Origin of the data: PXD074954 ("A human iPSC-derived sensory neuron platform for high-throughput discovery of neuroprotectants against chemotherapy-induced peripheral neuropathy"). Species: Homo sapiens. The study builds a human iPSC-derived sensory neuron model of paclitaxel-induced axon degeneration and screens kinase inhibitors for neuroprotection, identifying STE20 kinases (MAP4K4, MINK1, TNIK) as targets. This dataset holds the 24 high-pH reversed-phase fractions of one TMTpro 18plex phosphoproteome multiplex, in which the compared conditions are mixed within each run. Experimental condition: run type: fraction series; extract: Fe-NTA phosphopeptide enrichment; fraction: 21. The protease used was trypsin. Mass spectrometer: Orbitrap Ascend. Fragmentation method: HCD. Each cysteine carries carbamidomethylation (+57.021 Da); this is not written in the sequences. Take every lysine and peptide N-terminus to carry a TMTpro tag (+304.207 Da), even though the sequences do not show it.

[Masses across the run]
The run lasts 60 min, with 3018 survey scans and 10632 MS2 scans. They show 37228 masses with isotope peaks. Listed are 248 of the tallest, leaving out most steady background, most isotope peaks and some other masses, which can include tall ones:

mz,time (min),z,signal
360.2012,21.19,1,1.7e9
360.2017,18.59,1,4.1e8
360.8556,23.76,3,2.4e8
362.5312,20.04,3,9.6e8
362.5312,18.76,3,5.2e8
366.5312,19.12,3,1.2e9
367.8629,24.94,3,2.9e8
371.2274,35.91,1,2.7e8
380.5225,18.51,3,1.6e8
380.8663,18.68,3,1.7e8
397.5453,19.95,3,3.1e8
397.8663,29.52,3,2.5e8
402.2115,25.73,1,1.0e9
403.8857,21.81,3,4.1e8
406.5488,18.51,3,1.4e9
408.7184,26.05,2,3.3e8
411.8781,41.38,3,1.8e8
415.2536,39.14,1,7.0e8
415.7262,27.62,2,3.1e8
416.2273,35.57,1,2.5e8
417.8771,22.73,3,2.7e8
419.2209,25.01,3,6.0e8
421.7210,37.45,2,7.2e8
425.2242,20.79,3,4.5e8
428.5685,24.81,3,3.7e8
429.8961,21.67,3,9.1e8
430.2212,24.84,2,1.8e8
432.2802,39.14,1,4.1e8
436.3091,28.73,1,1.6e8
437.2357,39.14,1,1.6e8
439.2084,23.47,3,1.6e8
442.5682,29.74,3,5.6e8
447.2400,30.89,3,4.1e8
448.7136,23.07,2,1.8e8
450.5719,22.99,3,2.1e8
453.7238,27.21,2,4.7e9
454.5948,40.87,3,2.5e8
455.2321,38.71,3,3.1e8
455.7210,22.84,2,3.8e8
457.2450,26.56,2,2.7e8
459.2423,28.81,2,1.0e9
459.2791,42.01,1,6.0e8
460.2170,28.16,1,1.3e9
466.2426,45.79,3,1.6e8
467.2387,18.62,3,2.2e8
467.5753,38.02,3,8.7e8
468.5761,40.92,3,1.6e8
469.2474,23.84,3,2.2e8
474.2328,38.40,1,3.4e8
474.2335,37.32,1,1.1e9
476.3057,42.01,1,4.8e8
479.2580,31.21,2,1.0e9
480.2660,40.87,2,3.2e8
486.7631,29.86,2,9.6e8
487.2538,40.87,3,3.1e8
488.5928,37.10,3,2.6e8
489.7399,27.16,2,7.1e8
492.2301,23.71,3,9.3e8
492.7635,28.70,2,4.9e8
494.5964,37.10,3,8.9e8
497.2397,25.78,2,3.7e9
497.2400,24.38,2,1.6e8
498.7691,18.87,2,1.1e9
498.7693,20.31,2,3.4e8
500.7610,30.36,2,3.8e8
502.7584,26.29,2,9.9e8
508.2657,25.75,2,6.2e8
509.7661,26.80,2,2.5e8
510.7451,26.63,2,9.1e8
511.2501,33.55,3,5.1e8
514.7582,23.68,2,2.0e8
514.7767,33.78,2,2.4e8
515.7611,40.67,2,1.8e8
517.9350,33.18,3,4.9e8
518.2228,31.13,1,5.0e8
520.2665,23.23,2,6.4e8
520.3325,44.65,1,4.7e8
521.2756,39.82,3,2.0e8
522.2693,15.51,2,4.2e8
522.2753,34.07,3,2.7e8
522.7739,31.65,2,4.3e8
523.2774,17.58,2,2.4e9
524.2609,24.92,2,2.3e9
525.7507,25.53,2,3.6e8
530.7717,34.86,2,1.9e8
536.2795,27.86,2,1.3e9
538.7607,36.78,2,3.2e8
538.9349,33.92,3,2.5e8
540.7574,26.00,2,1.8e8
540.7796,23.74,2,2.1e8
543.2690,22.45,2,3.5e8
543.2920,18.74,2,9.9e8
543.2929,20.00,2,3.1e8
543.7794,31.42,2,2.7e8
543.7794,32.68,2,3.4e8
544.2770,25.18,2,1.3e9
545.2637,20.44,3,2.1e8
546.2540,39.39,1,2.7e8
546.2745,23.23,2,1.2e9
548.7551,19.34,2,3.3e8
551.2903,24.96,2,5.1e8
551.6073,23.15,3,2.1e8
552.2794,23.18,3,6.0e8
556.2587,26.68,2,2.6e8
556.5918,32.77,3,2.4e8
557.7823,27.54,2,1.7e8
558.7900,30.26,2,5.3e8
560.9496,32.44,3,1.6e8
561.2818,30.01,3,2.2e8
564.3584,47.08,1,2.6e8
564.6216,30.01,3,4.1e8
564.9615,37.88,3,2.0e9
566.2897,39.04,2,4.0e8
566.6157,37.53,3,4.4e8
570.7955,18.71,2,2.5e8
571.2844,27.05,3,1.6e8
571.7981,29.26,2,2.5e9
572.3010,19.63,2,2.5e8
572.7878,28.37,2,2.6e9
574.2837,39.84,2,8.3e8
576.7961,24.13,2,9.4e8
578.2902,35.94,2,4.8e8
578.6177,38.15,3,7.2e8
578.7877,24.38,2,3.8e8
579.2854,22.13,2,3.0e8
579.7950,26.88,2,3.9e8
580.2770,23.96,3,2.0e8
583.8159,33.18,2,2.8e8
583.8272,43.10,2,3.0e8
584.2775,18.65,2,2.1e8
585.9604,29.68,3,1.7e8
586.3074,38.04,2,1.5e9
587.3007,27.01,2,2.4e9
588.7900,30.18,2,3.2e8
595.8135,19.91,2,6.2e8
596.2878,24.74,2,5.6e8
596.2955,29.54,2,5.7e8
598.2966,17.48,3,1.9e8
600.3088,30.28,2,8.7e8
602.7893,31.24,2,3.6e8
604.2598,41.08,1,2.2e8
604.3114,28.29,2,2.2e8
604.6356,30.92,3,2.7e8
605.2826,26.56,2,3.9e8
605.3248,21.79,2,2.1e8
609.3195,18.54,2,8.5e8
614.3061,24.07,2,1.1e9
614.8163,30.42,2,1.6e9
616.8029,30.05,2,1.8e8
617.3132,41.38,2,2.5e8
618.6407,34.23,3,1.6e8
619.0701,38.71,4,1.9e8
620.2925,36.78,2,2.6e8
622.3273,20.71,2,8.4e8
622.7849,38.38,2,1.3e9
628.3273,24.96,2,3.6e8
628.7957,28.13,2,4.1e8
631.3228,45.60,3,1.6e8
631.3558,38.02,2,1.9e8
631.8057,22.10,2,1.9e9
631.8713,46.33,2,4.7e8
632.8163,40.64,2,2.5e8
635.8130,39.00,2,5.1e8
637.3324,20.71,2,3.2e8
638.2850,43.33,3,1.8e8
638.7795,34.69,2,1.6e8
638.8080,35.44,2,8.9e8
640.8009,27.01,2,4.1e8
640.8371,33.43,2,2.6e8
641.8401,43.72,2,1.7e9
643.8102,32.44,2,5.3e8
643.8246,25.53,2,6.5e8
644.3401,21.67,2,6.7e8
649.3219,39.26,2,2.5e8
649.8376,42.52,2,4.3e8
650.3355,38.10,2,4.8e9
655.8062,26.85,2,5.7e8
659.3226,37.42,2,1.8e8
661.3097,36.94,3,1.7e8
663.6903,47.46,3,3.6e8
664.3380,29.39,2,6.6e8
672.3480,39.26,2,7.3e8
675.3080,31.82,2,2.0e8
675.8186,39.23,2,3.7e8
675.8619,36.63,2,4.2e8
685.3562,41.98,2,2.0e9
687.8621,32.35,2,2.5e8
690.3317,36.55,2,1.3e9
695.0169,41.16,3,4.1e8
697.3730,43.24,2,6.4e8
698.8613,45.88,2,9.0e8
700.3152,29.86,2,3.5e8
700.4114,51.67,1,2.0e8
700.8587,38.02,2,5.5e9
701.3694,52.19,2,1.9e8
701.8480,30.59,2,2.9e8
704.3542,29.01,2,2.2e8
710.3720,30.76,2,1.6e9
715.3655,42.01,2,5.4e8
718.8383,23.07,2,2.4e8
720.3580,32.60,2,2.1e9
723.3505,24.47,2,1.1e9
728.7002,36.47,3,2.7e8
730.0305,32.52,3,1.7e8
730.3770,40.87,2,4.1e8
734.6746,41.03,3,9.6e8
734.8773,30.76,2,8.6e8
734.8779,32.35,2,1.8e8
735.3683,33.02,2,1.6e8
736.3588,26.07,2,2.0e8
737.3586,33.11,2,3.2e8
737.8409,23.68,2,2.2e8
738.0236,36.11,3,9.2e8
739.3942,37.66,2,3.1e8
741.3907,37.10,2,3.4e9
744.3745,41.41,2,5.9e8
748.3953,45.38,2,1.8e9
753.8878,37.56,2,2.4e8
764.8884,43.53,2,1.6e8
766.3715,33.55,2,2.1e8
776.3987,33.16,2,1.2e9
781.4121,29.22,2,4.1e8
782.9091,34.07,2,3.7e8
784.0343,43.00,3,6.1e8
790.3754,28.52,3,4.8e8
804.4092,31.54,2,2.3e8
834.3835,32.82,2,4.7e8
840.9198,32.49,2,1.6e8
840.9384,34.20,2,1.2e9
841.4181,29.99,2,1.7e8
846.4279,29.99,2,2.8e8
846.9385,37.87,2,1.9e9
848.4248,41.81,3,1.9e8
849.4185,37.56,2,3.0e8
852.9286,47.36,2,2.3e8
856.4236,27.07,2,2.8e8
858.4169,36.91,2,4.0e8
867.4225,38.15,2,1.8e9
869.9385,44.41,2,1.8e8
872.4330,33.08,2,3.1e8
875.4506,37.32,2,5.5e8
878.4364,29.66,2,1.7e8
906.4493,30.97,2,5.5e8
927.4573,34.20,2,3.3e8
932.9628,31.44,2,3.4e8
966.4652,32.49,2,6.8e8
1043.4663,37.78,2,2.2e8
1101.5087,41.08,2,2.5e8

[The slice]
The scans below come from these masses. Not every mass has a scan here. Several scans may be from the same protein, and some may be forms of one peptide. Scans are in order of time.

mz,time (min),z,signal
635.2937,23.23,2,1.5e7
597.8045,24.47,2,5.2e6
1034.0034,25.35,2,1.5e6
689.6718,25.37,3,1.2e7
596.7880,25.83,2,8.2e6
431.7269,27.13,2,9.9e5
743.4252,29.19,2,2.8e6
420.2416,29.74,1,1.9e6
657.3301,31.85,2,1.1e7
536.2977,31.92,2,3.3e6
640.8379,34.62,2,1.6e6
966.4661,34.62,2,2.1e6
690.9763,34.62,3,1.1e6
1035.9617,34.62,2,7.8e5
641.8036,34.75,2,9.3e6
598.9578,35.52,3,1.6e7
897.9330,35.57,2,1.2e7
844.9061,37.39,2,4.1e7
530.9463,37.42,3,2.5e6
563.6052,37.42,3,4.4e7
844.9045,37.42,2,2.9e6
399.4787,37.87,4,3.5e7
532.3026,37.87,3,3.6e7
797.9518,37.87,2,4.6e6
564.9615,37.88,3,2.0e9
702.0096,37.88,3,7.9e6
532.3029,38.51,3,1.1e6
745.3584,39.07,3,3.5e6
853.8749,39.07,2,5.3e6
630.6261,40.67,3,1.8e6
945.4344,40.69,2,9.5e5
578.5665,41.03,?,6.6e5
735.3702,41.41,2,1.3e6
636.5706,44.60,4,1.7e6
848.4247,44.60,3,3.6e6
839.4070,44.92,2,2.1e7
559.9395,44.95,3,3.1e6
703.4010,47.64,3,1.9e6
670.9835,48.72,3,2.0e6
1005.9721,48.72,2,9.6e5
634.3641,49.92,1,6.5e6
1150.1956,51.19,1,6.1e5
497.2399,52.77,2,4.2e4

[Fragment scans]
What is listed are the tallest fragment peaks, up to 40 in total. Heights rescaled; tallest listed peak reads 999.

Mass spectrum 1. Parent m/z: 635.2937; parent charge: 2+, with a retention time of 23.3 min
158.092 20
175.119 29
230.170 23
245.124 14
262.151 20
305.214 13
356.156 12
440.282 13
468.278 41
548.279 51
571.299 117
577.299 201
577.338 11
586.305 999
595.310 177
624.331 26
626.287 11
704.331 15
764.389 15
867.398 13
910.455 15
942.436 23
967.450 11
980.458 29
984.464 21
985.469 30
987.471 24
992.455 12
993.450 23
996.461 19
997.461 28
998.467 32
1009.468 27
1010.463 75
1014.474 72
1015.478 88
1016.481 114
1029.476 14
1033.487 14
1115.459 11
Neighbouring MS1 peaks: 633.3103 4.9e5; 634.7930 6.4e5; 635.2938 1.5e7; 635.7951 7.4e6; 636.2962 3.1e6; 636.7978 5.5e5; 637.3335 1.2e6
Candidates:
* YSS(+79.97)GTQSR: 65%
* YS(+79.97)SGTQSR: 30%
Same sequence; the site is what is uncertain.
From: Adhesion G protein-coupled receptor L2 (ADGRL2, O95490)
Labelled peaks under the best match: 175.119 y1+; 262.151 y2+; 548.279 y5+; 468.278 b1+; 158.092 y1-NH3+; 245.124 y2-NH3+; 704.331 y7-H3PO4+; 624.331 b3-H3PO4+; 910.455 b6-H3PO4+; 440.282 a1+; 586.305 p-H3PO4++; 626.287 p-H2O++; 305.214 whole tag

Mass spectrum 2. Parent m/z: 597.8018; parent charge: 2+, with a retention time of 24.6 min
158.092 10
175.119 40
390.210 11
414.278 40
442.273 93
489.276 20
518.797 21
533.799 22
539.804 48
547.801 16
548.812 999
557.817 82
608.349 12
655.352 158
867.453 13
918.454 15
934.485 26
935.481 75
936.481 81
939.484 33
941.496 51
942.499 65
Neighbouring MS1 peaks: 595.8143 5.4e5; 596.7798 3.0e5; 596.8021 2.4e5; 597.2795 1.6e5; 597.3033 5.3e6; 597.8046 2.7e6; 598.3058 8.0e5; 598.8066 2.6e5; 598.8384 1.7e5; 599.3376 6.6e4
Candidates:
* HPS(+79.97)VGSAR: 99%
From: Fibroblast growth factor receptor substrate 2 (FRS2, Q8WU20)
Labelled peaks: 175.119 y1+; 390.210 y4+; 489.276 y5+; 442.273 b1+; 158.092 y1-NH3+; 655.352 y7-H3PO4+; 608.349 b3-H3PO4+; 414.278 a1+; 548.812 p-H3PO4++

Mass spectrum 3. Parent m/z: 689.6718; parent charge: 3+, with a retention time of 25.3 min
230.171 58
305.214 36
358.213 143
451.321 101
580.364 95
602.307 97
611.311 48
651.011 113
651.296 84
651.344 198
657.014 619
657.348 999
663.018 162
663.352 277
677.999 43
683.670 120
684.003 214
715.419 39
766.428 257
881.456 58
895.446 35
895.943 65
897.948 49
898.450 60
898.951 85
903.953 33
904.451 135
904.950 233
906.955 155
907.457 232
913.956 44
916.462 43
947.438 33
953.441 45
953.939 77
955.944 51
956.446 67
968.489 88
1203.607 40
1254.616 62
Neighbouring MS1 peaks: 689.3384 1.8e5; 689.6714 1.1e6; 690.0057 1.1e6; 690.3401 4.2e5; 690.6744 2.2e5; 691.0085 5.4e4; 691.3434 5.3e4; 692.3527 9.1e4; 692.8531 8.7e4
Candidates:
* ARNS(+79.97)GTQSDGEEK: 98%
From: LLGL scribble cell polarity complex component 2 (LLGL2, Q6P1M3)
Labelled peaks: 451.321 y1+; 580.364 y2+; 766.428 y4+; 881.456 y5+; 968.489 y6+; 1254.616 y9+; 651.296 b9++; 715.419 b4-H3PO4+; 358.213 b4-H3PO4++; 1203.607 b9-H3PO4+; 602.307 b9-H3PO4++; 657.014 p-H3PO4+++; 683.670 p-H2O+++; 684.003 p-NH3+++; 305.214 whole tag; 657.348 p-H3PO4+++ 13C

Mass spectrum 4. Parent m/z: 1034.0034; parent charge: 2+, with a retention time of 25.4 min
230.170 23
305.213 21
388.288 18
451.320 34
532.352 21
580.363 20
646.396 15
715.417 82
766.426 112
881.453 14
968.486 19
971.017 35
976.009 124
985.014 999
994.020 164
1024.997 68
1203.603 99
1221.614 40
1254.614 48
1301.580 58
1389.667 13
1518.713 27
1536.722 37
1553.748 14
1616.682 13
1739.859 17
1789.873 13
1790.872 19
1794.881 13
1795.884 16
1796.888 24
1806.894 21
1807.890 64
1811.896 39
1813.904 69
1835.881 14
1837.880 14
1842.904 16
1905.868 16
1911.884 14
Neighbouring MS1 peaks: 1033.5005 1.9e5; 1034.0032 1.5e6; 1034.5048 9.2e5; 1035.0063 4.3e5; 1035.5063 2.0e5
The same neutral mass as scan 3, at another charge and at about the same time. Recurring here: that scan's y1+, y2+, y4+, y5+, y6+ and y9+.
Candidates:
* ARNS(+79.97)GTQSDGEEK: 98%
From: LLGL scribble cell polarity complex component 2 (LLGL2, Q6P1M3)
Labelled peaks: 451.320 y1+; 580.363 y2+; 766.426 y4+; 881.453 y5+; 968.486 y6+; 1254.614 y9+; 532.352 b2+; 646.396 b3+; 1301.580 b9+; 1616.682 b12+; 715.417 b4-H3PO4+; 1203.603 b9-H3PO4+; 1389.667 b11-H3PO4+; 1518.713 b12-H3PO4+; 985.014 p-H3PO4++; 1024.997 p-H2O++; 305.213 whole tag

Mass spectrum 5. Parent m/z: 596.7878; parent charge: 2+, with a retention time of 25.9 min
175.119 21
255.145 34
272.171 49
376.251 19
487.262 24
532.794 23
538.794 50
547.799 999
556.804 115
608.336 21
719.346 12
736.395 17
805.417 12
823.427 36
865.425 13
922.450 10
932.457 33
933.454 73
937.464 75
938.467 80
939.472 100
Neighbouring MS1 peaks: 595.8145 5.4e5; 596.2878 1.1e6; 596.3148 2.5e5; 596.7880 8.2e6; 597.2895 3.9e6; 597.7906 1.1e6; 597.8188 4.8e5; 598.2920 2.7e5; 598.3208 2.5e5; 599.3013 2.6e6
Candidates:
* AYS(+79.97)QSPR: 95%
From: USP6 N-terminal-like protein (USP6NL, Q92738)
Labelled peaks: 175.119 y1+; 272.171 y2+; 487.262 y4+; 376.251 b1+; 255.145 y2-NH3+; 719.346 y6-H3PO4+; 608.336 b3-H3PO4+; 736.395 b4-H3PO4+; 823.427 b5-H3PO4+; 547.799 p-H3PO4++

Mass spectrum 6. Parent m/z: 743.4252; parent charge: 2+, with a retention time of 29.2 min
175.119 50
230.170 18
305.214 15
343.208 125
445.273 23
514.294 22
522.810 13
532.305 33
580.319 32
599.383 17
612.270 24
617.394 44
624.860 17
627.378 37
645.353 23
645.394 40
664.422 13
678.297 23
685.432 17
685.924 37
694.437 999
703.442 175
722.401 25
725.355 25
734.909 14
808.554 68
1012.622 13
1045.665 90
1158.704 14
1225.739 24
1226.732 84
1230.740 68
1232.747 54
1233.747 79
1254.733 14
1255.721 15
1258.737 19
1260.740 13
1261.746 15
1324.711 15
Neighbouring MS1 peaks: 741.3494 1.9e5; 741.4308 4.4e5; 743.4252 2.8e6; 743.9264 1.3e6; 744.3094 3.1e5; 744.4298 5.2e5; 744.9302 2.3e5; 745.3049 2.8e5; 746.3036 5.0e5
Candidates:
* AKPAS(+79.97)PAR: 99%
From: Microtubule-associated protein 1A (MAP1A, P78559) (or a close relative)
Labelled peaks: 175.119 y1+; 343.208 y3+; 678.297 y6+; 808.554 b2+; 580.319 y6-H3PO4+; 1012.622 y7-H3PO4+; 1045.665 b5-H3PO4+; 694.437 p-H3PO4++; 734.909 p-NH3++; 305.214 whole tag

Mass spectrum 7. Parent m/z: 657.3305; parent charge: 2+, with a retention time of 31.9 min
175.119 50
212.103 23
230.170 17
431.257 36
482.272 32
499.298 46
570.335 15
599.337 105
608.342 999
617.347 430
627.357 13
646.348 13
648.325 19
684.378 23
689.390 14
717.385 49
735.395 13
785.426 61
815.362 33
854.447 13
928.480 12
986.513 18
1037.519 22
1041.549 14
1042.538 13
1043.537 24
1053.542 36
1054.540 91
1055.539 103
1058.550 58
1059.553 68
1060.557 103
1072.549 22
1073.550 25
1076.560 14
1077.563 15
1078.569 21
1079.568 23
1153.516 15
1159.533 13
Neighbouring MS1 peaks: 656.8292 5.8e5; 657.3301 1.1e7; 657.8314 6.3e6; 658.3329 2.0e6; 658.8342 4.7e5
Candidates:
* GS(+79.97)TGGAPNLR: 99%
From: Segment polarity protein dishevelled homolog DVL-2 (DVL2, O14641)
Labelled peaks: 175.119 y1+; 499.298 y4+; 570.335 y5+; 627.357 y6+; 684.378 y7+; 785.426 y8+; 815.362 b6+; 482.272 y4-NH3+; 854.447 y9-H3PO4+; 431.257 b2-H3PO4+; 646.348 b5-H3PO4+; 717.385 b6-H3PO4+; 928.480 b8-H3PO4+; 608.342 p-H3PO4++; 648.325 p-H2O++; 212.103 int. PN

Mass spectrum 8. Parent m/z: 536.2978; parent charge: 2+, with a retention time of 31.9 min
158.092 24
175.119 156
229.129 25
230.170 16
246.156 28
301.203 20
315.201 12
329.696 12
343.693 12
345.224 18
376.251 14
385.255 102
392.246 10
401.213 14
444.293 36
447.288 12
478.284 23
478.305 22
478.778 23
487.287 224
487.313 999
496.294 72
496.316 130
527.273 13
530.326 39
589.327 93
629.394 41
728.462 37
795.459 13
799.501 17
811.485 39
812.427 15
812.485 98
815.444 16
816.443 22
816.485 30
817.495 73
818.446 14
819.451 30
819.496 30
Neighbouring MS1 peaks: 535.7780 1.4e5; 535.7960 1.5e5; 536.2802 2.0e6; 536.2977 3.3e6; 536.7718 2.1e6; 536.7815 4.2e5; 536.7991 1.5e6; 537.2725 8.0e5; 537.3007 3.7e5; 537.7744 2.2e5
Candidates:
* AAT(+79.97)VVAR: 99%
From: cAMP-dependent protein kinase type I-alpha regulatory subunit (PRKAR1A, P10644) (or a close relative)
Labelled peaks: 175.119 y1+; 246.156 y2+; 345.224 y3+; 444.293 y4+; 376.251 b1+; 447.288 b2+; 158.092 y1-NH3+; 229.129 y2-NH3+; 530.326 b3-H3PO4+; 629.394 b4-H3PO4+; 728.462 b5-H3PO4+; 799.501 b6-H3PO4+; 487.313 p-H3PO4++

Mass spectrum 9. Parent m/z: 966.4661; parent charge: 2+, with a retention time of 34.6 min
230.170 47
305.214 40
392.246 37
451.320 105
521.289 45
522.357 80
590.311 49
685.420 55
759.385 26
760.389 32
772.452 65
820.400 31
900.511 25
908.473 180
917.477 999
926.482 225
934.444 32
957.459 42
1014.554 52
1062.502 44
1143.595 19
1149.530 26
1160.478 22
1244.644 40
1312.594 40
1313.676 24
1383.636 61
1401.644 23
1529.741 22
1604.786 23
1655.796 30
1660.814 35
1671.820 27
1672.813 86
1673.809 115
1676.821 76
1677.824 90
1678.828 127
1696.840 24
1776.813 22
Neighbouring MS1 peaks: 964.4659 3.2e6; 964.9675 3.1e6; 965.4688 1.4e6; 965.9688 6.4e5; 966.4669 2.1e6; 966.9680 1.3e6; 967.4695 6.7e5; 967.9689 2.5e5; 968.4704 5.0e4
Candidates:
* SES(+79.97)TENQSYAK: 98%
From: Erbin (ERBIN, Q96RT1)
Labelled peaks: 451.320 y1+; 522.357 y2+; 685.420 y3+; 772.452 y4+; 900.511 y5+; 1014.554 y6+; 1143.595 y7+; 1244.644 y8+; 392.246 b1+; 521.289 b2+; 1160.478 b7+; 1313.676 y9-H3PO4+; 590.311 b3-H3PO4+; 820.400 b5-H3PO4+; 934.444 b6-H3PO4+; 1062.502 b7-H3PO4+; 1149.530 b8-H3PO4+; 1312.594 b9-H3PO4+; 1383.636 b10-H3PO4+; 917.477 p-H3PO4++; 957.459 p-H2O++; 305.214 whole tag

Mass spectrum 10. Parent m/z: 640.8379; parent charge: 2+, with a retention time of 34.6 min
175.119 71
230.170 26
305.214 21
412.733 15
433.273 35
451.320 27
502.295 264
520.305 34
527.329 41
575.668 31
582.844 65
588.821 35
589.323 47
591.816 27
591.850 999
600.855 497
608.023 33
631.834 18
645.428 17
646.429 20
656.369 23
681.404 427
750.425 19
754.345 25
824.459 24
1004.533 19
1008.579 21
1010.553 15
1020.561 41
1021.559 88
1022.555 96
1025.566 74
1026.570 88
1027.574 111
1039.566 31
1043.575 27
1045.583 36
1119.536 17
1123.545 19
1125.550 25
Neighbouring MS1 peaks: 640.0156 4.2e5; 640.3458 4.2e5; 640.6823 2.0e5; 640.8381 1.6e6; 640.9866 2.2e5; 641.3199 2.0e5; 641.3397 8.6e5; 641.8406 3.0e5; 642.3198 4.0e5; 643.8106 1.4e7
Candidates:
* QS(+79.97)PGPALAR: 99%
From: Forkhead box protein K1 (FOXK1, P85037)
Labelled peaks: 175.119 y1+; 527.329 y5+; 681.404 y7+; 433.273 b1+; 754.345 b4+; 750.425 y8-H3PO4+; 502.295 b2-H3PO4+; 656.369 b4-H3PO4+; 824.459 b6-H3PO4+; 1008.579 b8-H3PO4+; 591.850 p-H3PO4++; 631.834 p-H2O++; 305.214 whole tag

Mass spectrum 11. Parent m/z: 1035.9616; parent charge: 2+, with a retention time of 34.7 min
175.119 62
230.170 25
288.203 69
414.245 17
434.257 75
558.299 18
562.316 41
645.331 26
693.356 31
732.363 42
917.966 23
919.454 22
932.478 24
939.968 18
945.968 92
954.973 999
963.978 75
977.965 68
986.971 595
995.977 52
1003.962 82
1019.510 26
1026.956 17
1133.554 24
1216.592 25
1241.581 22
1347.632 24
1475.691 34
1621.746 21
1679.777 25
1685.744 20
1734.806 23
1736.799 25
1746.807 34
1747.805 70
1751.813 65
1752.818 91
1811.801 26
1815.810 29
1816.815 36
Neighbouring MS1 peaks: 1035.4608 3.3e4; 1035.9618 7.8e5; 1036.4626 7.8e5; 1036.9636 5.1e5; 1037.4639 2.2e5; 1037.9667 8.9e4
Candidates:
* EQMM(+15.99)NSSISSGSGS(+79.97)LR: 80%
* EQMM(+15.99)NSSISSGS(+79.97)GSLR: 15%
Same sequence; the site is what is uncertain.
From: Disks large homolog 1 (DLG1, Q12959)
Labelled peaks under the best match: 175.119 y1+; 288.203 y2+; 434.257 b1+; 562.316 b2+; 693.356 b3+; 1241.581 b8+; 414.245 y4-H3PO4+; 558.299 y6-H3PO4+; 645.331 y7-H3PO4+; 732.363 y8-H3PO4+; 932.478 y10-H3PO4+; 1019.510 y11-H3PO4+; 1133.554 y12-H3PO4+; 1685.744 b14-H3PO4+; 986.971 p-H3PO4++; 1003.962 p-CH4SO++; 1026.956 p-H2O++

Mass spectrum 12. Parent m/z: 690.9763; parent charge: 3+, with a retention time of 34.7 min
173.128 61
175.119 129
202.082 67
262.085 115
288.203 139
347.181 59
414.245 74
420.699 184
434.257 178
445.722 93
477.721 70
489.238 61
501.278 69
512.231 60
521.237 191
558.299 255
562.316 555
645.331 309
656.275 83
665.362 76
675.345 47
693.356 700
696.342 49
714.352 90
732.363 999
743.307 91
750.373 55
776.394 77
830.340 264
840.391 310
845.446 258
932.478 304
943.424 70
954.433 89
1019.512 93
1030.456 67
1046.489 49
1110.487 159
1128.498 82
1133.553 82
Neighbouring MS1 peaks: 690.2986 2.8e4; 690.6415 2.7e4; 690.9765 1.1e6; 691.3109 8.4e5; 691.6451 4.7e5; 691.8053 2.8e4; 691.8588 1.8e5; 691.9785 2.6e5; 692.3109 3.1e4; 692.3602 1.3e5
Candidates:
* EQMM(+15.99)NSSISSGSGS(+79.97)LR: 95%
From: Disks large homolog 1 (DLG1, Q12959)
Labelled peaks: 175.119 y1+; 288.203 y2+; 656.275 y6+; 743.307 y7+; 830.340 y8+; 943.424 y9+; 1030.456 y10+; 434.257 b1+; 562.316 b2+; 693.356 b3+; 840.391 b4+; 954.433 b5+; 1128.498 b7+; 414.245 y4-H3PO4+; 501.278 y5-H3PO4+; 558.299 y6-H3PO4+; 645.331 y7-H3PO4+; 732.363 y8-H3PO4+; 845.446 y9-H3PO4+; 932.478 y10-H3PO4+; 1019.512 y11-H3PO4+; 1133.553 y12-H3PO4+; 675.345 b3-H2O+; 776.394 b4-CH4SO+; 1110.487 b7-H2O+; 665.362 a3+; 202.082 int. NS; 262.085 int. M(+15.99)N

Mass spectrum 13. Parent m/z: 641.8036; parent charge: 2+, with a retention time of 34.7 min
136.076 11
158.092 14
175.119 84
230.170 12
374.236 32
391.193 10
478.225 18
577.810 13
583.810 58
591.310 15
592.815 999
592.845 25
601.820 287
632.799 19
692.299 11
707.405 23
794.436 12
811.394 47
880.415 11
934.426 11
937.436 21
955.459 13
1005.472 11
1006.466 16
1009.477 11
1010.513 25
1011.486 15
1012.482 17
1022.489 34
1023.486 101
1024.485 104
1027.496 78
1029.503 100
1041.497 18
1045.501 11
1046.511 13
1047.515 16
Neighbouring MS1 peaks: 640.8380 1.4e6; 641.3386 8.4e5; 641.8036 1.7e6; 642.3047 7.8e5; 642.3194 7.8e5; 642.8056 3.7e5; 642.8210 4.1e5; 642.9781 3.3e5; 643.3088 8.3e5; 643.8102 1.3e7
Candidates:
* S(+79.97)GYLSSER: 99%
From: Ezrin (EZR, P15311)
Labelled peaks: 175.119 y1+; 391.193 y3+; 478.225 y4+; 591.310 y5+; 811.394 y7+; 692.299 b3+; 158.092 y1-NH3+; 707.405 b4-H3PO4+; 794.436 b5-H3PO4+; 1010.513 b7-H3PO4+; 592.815 p-H3PO4++; 632.799 p-H2O++; 136.076 immonium Y

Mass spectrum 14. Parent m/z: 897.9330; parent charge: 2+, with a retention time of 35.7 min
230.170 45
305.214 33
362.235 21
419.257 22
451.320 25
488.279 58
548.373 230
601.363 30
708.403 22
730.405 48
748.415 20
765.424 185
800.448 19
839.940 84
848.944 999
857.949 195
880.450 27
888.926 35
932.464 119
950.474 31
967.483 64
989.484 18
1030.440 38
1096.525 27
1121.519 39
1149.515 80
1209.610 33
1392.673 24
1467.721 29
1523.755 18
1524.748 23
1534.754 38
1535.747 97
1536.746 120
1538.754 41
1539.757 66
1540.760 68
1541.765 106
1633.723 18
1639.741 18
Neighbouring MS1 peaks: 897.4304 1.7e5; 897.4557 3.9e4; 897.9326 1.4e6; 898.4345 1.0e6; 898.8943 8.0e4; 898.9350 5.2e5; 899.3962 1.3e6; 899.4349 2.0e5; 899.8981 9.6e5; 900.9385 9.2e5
Candidates:
* GGS(+79.97)LESDGCPK: 99%
From: Methyl-CpG-binding protein 2 (MECP2, P51608)
Labelled peaks: 451.320 y1+; 548.373 y2+; 708.403 y3+; 765.424 y4+; 880.450 y5+; 967.483 y6+; 1096.525 y7+; 1209.610 y8+; 362.235 b1+; 419.257 b2+; 1030.440 b7+; 488.279 b3-H3PO4+; 601.363 b4-H3PO4+; 730.405 b5-H3PO4+; 932.464 b7-H3PO4+; 989.484 b8-H3PO4+; 1149.515 b9-H3PO4+; 848.944 p-H3PO4++; 888.926 p-H2O++; 305.214 whole tag

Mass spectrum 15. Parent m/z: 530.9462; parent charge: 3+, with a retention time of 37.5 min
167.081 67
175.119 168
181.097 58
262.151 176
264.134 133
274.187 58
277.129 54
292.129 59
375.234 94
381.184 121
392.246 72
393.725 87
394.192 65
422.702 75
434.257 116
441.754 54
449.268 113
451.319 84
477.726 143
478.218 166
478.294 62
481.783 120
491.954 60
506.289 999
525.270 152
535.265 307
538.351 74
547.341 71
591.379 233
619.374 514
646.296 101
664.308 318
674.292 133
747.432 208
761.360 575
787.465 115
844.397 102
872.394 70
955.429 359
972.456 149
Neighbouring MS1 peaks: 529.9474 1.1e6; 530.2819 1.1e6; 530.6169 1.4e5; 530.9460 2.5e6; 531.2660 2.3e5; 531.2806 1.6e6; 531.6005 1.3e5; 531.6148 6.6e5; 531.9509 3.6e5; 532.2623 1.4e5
Candidates:
* SGGLQT(-18.01)PECLSR: 90%
From: Forkhead box protein K1 (FOXK1, P85037)
Labelled peaks: 175.119 y1+; 262.151 y2+; 375.234 y3+; 535.265 y4+; 664.308 y5+; 761.360 y6+; 381.184 y6++; 844.397 y7+; 422.702 y7++; 972.456 y8+; 392.246 b1+; 449.268 b2+; 506.289 b3+; 619.374 b4+; 747.432 b5+; 646.296 y5-H2O+; 955.429 y8-NH3+; 477.726 y8-H2O++; 478.218 y8-NH3++; 478.294 a3+; 591.379 a4+; 525.270 p-NH3+++; 181.097 int. T(-18.01)P

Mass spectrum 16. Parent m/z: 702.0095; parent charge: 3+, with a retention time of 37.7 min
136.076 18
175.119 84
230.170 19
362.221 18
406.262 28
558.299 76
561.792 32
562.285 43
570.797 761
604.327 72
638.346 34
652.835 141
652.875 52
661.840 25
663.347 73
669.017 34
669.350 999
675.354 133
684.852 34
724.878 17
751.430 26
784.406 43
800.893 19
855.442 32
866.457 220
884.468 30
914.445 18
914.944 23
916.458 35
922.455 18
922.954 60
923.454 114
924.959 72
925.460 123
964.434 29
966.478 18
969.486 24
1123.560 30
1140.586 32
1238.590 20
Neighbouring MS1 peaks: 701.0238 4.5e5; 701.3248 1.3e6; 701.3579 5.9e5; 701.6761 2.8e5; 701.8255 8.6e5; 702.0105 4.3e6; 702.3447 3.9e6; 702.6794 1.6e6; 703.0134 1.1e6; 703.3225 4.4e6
Candidates:
* TYS(+79.97)IDGPNASRPQSAR: 90%
From: Erbin (ERBIN, Q96RT1)
Labelled peaks: 175.119 y1+; 558.299 y5+; 1140.586 y11+; 570.797 y11++; 684.852 y13++; 406.262 b1+; 964.434 b5+; 784.406 y7-NH3+; 855.442 y8-NH3+; 969.486 y9-NH3+; 1123.560 y11-NH3+; 561.792 y11-H2O++; 562.285 y11-NH3++; 1238.590 y12-NH3+; 800.893 y15-H3PO4++; 638.346 b3-H3PO4+; 751.430 b4-H3PO4+; 866.457 b5-H3PO4+; 724.878 b11-H3PO4++; 916.458 b15-H3PO4++; 669.350 p-H3PO4+++; 136.076 immonium Y

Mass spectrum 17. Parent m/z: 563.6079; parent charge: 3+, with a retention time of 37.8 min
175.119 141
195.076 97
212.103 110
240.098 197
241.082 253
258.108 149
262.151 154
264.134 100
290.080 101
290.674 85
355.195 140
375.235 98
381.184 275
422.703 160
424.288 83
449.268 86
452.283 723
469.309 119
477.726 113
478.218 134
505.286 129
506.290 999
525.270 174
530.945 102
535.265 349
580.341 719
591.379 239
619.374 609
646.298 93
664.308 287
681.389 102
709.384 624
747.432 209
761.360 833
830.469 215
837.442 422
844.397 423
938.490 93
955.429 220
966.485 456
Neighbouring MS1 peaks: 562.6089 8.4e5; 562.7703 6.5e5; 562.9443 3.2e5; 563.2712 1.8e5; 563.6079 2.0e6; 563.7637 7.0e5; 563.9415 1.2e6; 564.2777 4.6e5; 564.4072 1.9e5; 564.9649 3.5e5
Against scan 15, the neutral mass is about 97.99 Da heavier. Shared peaks include that scan's b5+, y1+, y2+, y3+, y4+, y5+, y6+ and y6++.
Candidates:
* SGGLQT(+79.97)PECLSR: 90%
From: Forkhead box protein K1 (FOXK1, P85037)
Labelled peaks: 175.119 y1+; 262.151 y2+; 375.235 y3+; 535.265 y4+; 664.308 y5+; 761.360 y6+; 381.184 y6++; 449.268 b2+; 506.290 b3+; 619.374 b4+; 747.432 b5+; 646.298 y5-H2O+; 844.397 y7-H3PO4+; 422.703 y7-H3PO4++; 830.469 b6-H3PO4+; 591.379 a4+; 530.945 p-H3PO4+++; 290.080 int. EC

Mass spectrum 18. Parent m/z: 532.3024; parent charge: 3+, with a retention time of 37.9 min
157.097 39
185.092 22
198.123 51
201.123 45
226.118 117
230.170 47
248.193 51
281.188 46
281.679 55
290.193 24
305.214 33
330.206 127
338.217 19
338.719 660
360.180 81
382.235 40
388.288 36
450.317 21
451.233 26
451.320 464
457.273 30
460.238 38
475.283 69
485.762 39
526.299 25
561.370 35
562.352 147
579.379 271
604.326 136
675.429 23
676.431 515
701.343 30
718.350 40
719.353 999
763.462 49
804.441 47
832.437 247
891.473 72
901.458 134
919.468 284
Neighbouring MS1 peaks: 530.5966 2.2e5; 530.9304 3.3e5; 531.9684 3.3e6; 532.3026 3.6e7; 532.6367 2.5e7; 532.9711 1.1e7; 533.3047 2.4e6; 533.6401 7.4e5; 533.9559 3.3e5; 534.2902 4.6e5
Candidates:
* S(-18.01)TEDLSPQK: 60%
* ST(-18.01)EDLSPQK: 25%
Same sequence; the site is what is uncertain.
From: Erbin (ERBIN, Q96RT1)
Labelled peaks under the best match: 451.320 y1+; 579.379 y2+; 290.193 y2++; 676.431 y3+; 338.719 y3++; 763.462 y4+; 382.235 y4++; 475.283 b2+; 604.326 b3+; 719.353 b4+; 832.437 b5+; 919.468 b6+; 561.370 y2-H2O+; 562.352 y2-NH3+; 281.679 y2-NH3++; 330.206 y3-NH3++; 457.273 b2-H2O+; 701.343 b4-H2O+; 901.458 b6-H2O+; 804.441 a5+; 891.473 a6+; 526.299 p-H2O+++; 157.097 int. SP-CO; 185.092 int. SP; 198.123 int. PQ-CO; 201.123 int. LS; 226.118 int. PQ; 305.214 whole tag

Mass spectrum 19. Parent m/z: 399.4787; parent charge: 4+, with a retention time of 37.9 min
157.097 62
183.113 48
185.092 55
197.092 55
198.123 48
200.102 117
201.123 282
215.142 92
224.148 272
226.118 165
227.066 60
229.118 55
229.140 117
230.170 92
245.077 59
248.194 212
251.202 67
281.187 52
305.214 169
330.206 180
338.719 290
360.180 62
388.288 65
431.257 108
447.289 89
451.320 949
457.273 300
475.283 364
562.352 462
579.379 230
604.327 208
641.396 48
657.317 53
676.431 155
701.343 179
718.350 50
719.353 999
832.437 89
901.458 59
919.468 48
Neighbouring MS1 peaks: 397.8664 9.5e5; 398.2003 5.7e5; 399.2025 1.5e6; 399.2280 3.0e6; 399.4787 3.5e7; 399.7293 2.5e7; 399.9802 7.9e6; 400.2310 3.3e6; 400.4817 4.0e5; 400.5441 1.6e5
Candidates:
* S(-18.01)TEDLSPQK: 60%
* ST(-18.01)EDLSPQK: 30%
Same sequence; the site is what is uncertain.
From: Erbin (ERBIN, Q96RT1)
Labelled peaks under the best match: 451.320 y1+; 579.379 y2+; 676.431 y3+; 338.719 y3++; 475.283 b2+; 604.327 b3+; 719.353 b4+; 832.437 b5+; 919.468 b6+; 562.352 y2-NH3+; 330.206 y3-NH3++; 457.273 b2-H2O+; 701.343 b4-H2O+; 901.458 b6-H2O+; 447.289 a2+; 157.097 int. SP-CO; 183.113 int. LS-H2O; 185.092 int. SP; 198.123 int. PQ-CO; 201.123 int. LS; 226.118 int. PQ; 227.066 int. ED-H2O; 229.118 int. DL; 245.077 int. ED; 305.214 whole tag

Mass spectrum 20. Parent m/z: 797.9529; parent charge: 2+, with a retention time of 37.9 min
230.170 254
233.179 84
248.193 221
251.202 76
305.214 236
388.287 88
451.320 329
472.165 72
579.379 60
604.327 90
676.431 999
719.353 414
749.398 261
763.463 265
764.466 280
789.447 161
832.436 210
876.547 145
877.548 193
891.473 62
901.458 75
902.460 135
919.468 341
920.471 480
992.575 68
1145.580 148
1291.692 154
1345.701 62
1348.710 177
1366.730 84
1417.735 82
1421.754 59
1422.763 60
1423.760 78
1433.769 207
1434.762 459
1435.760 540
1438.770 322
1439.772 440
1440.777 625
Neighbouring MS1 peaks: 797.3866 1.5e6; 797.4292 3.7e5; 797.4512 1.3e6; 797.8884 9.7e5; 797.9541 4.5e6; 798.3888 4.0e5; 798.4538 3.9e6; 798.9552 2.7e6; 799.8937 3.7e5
Candidates:
* S(-18.01)TEDLSPQK: 60%
* ST(-18.01)EDLSPQK: 25%
Same sequence; the site is what is uncertain.
From: Erbin (ERBIN, Q96RT1)
Labelled peaks under the best match: 451.320 y1+; 579.379 y2+; 676.431 y3+; 763.463 y4+; 876.547 y5+; 604.327 b3+; 719.353 b4+; 832.436 b5+; 919.468 b6+; 901.458 b6-H2O+; 891.473 a6+; 305.214 whole tag

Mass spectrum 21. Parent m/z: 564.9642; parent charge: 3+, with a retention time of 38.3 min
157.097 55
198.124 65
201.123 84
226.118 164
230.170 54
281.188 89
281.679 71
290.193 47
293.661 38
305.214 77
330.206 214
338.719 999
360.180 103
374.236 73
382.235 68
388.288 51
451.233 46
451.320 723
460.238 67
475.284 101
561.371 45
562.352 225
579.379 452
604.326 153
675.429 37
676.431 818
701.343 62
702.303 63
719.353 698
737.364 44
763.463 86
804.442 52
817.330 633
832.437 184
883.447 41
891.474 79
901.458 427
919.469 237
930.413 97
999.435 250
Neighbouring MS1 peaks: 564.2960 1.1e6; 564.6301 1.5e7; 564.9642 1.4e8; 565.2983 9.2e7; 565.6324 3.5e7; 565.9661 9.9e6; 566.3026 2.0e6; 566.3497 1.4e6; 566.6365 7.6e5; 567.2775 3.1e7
Candidates:
* S(+79.97)TEDLSPQK: 75%
* ST(+79.97)EDLSPQK: 20%
Same sequence; the site is what is uncertain.
From: Erbin (ERBIN, Q96RT1)
Labelled peaks under the best match: 451.320 y1+; 579.379 y2+; 290.193 y2++; 676.431 y3+; 338.719 y3++; 763.463 y4+; 382.235 y4++; 702.303 b3+; 817.330 b4+; 930.413 b5+; 561.371 y2-H2O+; 562.352 y2-NH3+; 281.679 y2-NH3++; 330.206 y3-NH3++; 475.284 b2-H3PO4+; 604.326 b3-H3PO4+; 719.353 b4-H3PO4+; 832.437 b5-H3PO4+; 919.469 b6-H3PO4+; 999.435 b6-H2O+; 198.124 int. PQ-CO; 201.123 int. LS; 226.118 int. PQ; 305.214 whole tag

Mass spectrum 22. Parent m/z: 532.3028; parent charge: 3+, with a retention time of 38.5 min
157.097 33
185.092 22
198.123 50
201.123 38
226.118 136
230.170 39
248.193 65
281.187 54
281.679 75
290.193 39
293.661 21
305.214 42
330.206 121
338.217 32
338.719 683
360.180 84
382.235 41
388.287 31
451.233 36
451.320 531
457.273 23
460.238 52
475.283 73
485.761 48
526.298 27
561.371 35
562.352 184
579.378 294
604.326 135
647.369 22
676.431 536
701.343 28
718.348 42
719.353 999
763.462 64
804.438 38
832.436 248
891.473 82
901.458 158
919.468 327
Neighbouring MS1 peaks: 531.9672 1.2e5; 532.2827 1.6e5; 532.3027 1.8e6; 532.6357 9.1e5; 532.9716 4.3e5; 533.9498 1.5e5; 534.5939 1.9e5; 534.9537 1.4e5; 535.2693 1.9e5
Candidates:
* S(-18.01)TEDLSPQK: 60%
* ST(-18.01)EDLSPQK: 25%
Same sequence; the site is what is uncertain.
From: Erbin (ERBIN, Q96RT1)
Labelled peaks under the best match: 451.320 y1+; 579.378 y2+; 290.193 y2++; 676.431 y3+; 338.719 y3++; 763.462 y4+; 382.235 y4++; 475.283 b2+; 604.326 b3+; 719.353 b4+; 832.436 b5+; 919.468 b6+; 561.371 y2-H2O+; 562.352 y2-NH3+; 281.679 y2-NH3++; 330.206 y3-NH3++; 457.273 b2-H2O+; 701.343 b4-H2O+; 901.458 b6-H2O+; 804.438 a5+; 891.473 a6+; 526.298 p-H2O+++; 157.097 int. SP-CO; 185.092 int. SP; 198.123 int. PQ-CO; 201.123 int. LS; 226.118 int. PQ; 305.214 whole tag

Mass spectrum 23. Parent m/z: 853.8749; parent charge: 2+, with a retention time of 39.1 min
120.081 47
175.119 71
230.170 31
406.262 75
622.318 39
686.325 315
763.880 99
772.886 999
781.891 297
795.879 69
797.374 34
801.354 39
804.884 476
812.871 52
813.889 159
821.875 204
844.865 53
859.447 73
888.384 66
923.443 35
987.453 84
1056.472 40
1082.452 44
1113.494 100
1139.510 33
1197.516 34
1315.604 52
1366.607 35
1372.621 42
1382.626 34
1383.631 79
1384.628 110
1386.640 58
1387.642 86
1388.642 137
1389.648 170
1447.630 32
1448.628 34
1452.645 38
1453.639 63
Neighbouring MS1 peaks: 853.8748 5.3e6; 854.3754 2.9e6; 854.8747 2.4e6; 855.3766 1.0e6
Candidates:
* TM(+15.99)S(+79.97)VSDFNYSR: 98%
From: Erbin (ERBIN, Q96RT1)
Labelled peaks: 175.119 y1+; 686.325 y5+; 801.354 y6+; 888.384 y7+; 987.453 y8+; 406.262 b1+; 1056.472 y9-H3PO4+; 622.318 b3-H3PO4+; 923.443 b6-H3PO4+; 804.884 p-H3PO4++; 821.875 p-CH4SO++; 844.865 p-H2O++; 120.081 immonium F

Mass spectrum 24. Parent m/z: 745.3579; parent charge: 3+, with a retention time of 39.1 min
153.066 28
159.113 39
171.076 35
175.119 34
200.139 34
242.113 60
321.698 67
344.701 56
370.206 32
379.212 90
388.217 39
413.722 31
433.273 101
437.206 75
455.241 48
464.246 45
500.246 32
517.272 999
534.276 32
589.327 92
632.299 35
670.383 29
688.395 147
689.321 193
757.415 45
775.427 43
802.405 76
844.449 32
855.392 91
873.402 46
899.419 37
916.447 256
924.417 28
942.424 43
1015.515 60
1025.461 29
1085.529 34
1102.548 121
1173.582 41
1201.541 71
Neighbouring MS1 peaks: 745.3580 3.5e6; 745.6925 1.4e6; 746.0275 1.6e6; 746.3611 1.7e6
Candidates:
* QSS(+79.97)VSSTASVNLGDPGSTR: 55%
* QS(+79.97)SVSSTASVNLGDPGSTR: 40%
Same sequence; the site is what is uncertain.
From: Erbin (ERBIN, Q96RT1)
Labelled peaks under the best match: 175.119 y1+; 517.272 y5+; 632.299 y6+; 689.321 y7+; 802.405 y8+; 916.447 y9+; 1015.515 y10+; 1102.548 y11+; 1173.582 y12+; 433.273 b1+; 873.402 b5+; 500.246 y5-NH3+; 899.419 y9-NH3+; 1085.529 y11-NH3+; 589.327 b3-H3PO4+; 688.395 b4-H3PO4+; 775.427 b5-H3PO4+; 855.392 b5-H2O+; 942.424 b6-H2O+; 1201.541 b9-H2O+; 242.113 int. PGS

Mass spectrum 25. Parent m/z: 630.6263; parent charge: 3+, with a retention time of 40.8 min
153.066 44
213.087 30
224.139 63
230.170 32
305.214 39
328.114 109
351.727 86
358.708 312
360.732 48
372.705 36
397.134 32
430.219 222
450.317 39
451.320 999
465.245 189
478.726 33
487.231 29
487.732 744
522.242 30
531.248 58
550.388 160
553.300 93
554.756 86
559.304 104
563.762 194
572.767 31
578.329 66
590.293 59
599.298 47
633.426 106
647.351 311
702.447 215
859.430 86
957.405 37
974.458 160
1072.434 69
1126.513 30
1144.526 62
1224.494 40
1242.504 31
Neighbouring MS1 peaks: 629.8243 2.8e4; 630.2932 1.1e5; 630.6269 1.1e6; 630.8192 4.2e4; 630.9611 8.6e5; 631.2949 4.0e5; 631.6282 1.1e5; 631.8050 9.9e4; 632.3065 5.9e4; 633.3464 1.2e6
Candidates:
* CLS(+79.97)PDDST(+79.97)VK: 95%
From: Microtubule-associated protein 1A (MAP1A, P78559)
Labelled peaks: 451.320 y1+; 550.388 y2+; 465.245 b1+; 578.329 b2+; 957.405 b5+; 1072.434 b6+; 633.426 y3-H3PO4+; 360.732 y4-H3PO4++; 647.351 b3-H3PO4+; 859.430 b5-H3PO4+; 974.458 b6-H3PO4+; 1242.504 b8-H3PO4+; 213.087 int. PD; 328.114 int. PDD; 305.214 whole tag

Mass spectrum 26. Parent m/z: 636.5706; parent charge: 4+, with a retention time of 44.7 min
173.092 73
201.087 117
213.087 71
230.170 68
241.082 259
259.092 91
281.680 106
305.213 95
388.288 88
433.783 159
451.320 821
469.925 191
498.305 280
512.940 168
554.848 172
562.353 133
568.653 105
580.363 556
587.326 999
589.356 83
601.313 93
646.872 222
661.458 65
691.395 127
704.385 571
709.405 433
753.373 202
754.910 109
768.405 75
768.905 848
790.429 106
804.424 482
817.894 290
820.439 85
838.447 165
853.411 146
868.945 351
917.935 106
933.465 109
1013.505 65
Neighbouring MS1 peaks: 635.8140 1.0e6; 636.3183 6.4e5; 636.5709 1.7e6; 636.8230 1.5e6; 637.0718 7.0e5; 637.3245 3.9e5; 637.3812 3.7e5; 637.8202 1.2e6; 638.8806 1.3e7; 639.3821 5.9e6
Candidates:
* EKEIS(+79.97)DDEAEEEK: 98%
From: Heat shock protein HSP 90-beta (HSP90AB1, P08238)
Labelled peaks: 451.320 y1+; 580.363 y2+; 709.405 y3+; 838.447 y4+; 433.783 b2++; 498.305 b3++; 554.848 b4++; 753.373 b7++; 817.894 b8++; 853.411 b9++; 917.935 b10++; 562.353 y2-H2O+; 281.680 y2-H2O++; 691.395 y3-H2O+; 820.439 y4-H2O+; 589.356 b5-H3PO4++; 646.872 b6-H3PO4++; 704.385 b7-H3PO4++; 768.905 b8-H3PO4++; 804.424 b9-H3PO4++; 868.945 b10-H3PO4++; 933.465 b11-H3PO4++; 173.092 int. EA-CO; 201.087 int. EA; 241.082 int. EE-H2O; 259.092 int. EE; 305.213 whole tag

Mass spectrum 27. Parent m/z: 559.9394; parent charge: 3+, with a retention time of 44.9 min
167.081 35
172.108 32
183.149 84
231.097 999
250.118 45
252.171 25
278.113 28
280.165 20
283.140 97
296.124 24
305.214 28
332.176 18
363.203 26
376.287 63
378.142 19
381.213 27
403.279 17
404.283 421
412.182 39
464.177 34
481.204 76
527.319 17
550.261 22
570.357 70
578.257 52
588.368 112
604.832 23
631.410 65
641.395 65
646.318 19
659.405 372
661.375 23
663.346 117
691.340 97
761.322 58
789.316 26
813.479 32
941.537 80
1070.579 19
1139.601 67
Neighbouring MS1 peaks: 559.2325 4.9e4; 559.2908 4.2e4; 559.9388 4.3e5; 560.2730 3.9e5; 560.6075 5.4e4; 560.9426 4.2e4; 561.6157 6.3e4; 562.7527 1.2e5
Candidates:
* VPSAPGQES(+79.97)PIPD: 99%
From: Microtubule-associated protein 1A (MAP1A, P78559)
Labelled peaks: 231.097 y2+; 404.283 b1+; 588.368 b3+; 659.405 b4+; 813.479 b6+; 941.537 b7+; 1070.579 b8+; 570.357 b3-H2O+; 641.395 b4-H2O+; 1139.601 b9-H3PO4+; 376.287 a1+; 631.410 a4+; 283.140 int. PGQ; 378.142 int. S(+79.97)PI; 412.182 int. PGQE; 305.214 whole tag

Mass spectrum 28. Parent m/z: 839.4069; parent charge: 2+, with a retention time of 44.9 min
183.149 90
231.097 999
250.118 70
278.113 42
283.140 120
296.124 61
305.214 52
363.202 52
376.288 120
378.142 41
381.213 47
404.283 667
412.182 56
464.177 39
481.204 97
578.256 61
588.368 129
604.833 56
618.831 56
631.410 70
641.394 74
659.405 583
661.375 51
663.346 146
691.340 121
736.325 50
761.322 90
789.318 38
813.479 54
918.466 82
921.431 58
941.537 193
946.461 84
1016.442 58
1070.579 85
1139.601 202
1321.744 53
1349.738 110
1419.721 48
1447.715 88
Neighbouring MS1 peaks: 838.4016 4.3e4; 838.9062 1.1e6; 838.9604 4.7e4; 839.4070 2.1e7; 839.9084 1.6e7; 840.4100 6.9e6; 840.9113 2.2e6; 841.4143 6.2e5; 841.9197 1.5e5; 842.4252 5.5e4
The same neutral mass as scan 27, in a different charge state and at about the same time. The peaks in common include scan 27's b1+, b3+, b4+, b6+, b7+, b8+ and y2+.
Candidates:
* VPSAPGQES(+79.97)PIPD: 99%
From: Microtubule-associated protein 1A (MAP1A, P78559)
Labelled peaks: 231.097 y2+; 404.283 b1+; 588.368 b3+; 659.405 b4+; 813.479 b6+; 941.537 b7+; 1070.579 b8+; 1447.715 b11+; 921.431 y9-H3PO4+; 641.394 b4-H2O+; 1139.601 b9-H3PO4+; 1349.738 b11-H3PO4+; 376.288 a1+; 631.410 a4+; 1419.721 a11+; 283.140 int. PGQ; 378.142 int. S(+79.97)PI; 412.182 int. PGQE; 305.214 whole tag

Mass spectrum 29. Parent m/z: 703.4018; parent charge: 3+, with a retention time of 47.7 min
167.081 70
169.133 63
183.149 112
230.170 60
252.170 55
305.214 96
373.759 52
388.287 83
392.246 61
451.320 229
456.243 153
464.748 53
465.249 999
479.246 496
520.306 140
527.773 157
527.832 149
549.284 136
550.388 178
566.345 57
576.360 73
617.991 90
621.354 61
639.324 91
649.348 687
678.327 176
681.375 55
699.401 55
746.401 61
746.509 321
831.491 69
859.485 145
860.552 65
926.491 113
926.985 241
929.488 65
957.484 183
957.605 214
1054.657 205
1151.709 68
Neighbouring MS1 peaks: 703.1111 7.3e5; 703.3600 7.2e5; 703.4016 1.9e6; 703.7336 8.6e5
Candidates:
* EDEIS(-18.01)PPPPNPVVK: 85%
From: cAMP-dependent protein kinase type I-alpha regulatory subunit (PRKAR1A, P10644)
Labelled peaks: 451.320 y1+; 550.388 y2+; 746.509 y4+; 373.759 y4++; 860.552 y5+; 957.605 y6+; 1054.657 y7+; 527.832 y7++; 1151.709 y8+; 576.360 y8++; 549.284 b2+; 678.327 b3+; 957.484 b6+; 929.488 a6+; 305.214 whole tag

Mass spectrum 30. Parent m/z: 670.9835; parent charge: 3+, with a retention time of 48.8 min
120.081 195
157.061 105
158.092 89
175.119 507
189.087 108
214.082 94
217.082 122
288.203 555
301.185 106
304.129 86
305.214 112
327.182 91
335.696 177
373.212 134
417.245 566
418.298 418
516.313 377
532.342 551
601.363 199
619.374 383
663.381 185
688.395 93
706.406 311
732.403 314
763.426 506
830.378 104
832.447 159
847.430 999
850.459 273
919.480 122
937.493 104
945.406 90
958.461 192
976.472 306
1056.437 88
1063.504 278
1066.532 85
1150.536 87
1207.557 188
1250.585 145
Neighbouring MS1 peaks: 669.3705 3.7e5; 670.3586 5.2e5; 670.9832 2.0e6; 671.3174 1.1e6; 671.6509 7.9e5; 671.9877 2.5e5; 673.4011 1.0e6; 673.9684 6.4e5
Candidates:
* LNSSGSSEDS(+79.97)FVEIR: 99%
From: Optineurin (OPTN, Q96CV9)
Labelled peaks: 175.119 y1+; 288.203 y2+; 417.245 y3+; 516.313 y4+; 663.381 y5+; 830.378 y6+; 945.406 y7+; 418.298 b1+; 532.342 b2+; 619.374 b3+; 706.406 b4+; 763.426 b5+; 850.459 b6+; 937.493 b7+; 1066.532 b8+; 158.092 y1-NH3+; 732.403 y6-H3PO4+; 847.430 y7-H3PO4+; 976.472 y8-H3PO4+; 1056.437 y8-H2O+; 1063.504 y9-H3PO4+; 1150.536 y10-H3PO4+; 1207.557 y11-H3PO4+; 601.363 b3-H2O+; 688.395 b4-H2O+; 832.447 b6-H2O+; 919.480 b7-H2O+; 1250.585 b10-H3PO4+; 189.087 int. SE-CO; 217.082 int. SE; 120.081 immonium F; 305.214 whole tag

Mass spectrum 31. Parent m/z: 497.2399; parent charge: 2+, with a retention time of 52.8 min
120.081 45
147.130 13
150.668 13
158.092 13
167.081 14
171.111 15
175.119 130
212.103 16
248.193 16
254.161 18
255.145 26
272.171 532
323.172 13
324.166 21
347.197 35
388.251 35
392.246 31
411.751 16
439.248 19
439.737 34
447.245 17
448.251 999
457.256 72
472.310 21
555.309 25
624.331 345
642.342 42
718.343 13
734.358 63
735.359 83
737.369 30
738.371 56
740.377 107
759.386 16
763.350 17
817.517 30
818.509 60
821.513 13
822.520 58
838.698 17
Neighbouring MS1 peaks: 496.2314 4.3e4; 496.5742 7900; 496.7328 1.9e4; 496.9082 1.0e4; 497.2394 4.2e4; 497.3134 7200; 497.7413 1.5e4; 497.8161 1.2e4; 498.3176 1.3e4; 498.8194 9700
Candidates: no reliable match

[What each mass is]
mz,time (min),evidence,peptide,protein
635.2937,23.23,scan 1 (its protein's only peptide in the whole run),YSS(+79.97)GTQSR (site uncertain),ADGRL2 (rests on one peptide)
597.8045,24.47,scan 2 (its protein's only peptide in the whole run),HPS(+79.97)VGSAR,FRS2 (rests on one peptide)
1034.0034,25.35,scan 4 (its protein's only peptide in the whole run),ARNS(+79.97)GTQSDGEEK,LLGL2 (rests on one peptide)
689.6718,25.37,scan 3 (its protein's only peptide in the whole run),ARNS(+79.97)GTQSDGEEK,LLGL2 (rests on one peptide)
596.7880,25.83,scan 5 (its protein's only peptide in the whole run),AYS(+79.97)QSPR,USP6NL (rests on one peptide)
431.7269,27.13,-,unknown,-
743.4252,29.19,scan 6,AKPAS(+79.97)PAR,MAP1A (or a close relative)
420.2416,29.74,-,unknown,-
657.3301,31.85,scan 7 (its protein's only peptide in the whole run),GS(+79.97)TGGAPNLR,DVL2 (rests on one peptide)
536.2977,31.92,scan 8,AAT(+79.97)VVAR,PRKAR1A (or a close relative)
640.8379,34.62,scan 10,QS(+79.97)PGPALAR,FOXK1
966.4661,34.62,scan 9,SES(+79.97)TENQSYAK,ERBIN
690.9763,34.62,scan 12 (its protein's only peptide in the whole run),EQMM(+15.99)NSSISSGSGS(+79.97)LR,DLG1 (rests on one peptide)
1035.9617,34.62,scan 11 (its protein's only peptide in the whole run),EQMM(+15.99)NSSISSGSGS(+79.97)LR (site uncertain),DLG1 (rests on one peptide)
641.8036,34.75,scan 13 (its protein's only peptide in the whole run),S(+79.97)GYLSSER,EZR (rests on one peptide)
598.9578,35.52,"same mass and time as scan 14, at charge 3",GGS(+79.97)LESDGCPK,MECP2
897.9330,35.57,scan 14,GGS(+79.97)LESDGCPK,MECP2
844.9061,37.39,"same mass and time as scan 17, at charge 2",SGGLQT(+79.97)PECLSR,FOXK1
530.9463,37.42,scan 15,SGGLQT(-18.01)PECLSR,FOXK1
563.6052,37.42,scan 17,SGGLQT(+79.97)PECLSR,FOXK1
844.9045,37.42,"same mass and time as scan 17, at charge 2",SGGLQT(+79.97)PECLSR,FOXK1
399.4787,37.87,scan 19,S(-18.01)TEDLSPQK (site uncertain),ERBIN
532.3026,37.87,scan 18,S(-18.01)TEDLSPQK (site uncertain),ERBIN
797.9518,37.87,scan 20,S(-18.01)TEDLSPQK (site uncertain),ERBIN
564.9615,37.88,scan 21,S(+79.97)TEDLSPQK (site uncertain),ERBIN
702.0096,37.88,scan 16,TYS(+79.97)IDGPNASRPQSAR,ERBIN
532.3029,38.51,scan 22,S(-18.01)TEDLSPQK (site uncertain),ERBIN
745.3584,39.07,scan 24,QSS(+79.97)VSSTASVNLGDPGSTR (site uncertain),ERBIN
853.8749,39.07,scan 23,TM(+15.99)S(+79.97)VSDFNYSR,ERBIN
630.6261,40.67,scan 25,CLS(+79.97)PDDST(+79.97)VK,MAP1A
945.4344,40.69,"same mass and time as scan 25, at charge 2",CLS(+79.97)PDDST(+79.97)VK,MAP1A
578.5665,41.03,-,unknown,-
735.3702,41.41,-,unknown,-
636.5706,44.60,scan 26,EKEIS(+79.97)DDEAEEEK,HSP90AB1
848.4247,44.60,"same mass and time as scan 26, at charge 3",EKEIS(+79.97)DDEAEEEK,HSP90AB1
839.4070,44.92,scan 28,VPSAPGQES(+79.97)PIPD,MAP1A
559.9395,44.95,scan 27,VPSAPGQES(+79.97)PIPD,MAP1A
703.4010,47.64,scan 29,EDEIS(-18.01)PPPPNPVVK,PRKAR1A
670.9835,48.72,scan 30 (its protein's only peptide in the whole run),LNSSGSSEDS(+79.97)FVEIR,OPTN (rests on one peptide)
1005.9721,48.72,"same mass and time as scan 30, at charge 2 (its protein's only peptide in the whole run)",LNSSGSSEDS(+79.97)FVEIR,OPTN (rests on one peptide)
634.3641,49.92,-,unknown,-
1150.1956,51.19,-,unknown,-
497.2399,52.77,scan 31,unknown,-

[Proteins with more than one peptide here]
- Scans 6, 25, 27 and 28: 3 peptides of Microtubule-associated protein 1A (MAP1A, P78559). These scans cover residues 984-993, 1810-1822 and 2613-2620 of its 2803 residues. 1 of the peptides could also come from a close relative.
- Scans 8 and 29: 2 peptides of cAMP-dependent protein kinase type I-alpha regulatory subunit (PRKAR1A, P10644). These scans cover residues 79-92 and 336-342 of its 381 residues. 1 of the peptides could also come from a close relative.
- Scans 9, 16, 18, 19, 20, 21, 22, 23 and 24: 5 peptides of Erbin (ERBIN, Q96RT1). These scans cover residues 852-860, 1013-1023, 1077-1095, 1131-1146 and 1156-1166 of its 1412 residues.
- Scans 10, 15 and 17: 2 peptides of Forkhead box protein K1 (FOXK1, P85037). These scans cover residues 100-108 and 431-442 of its 733 residues.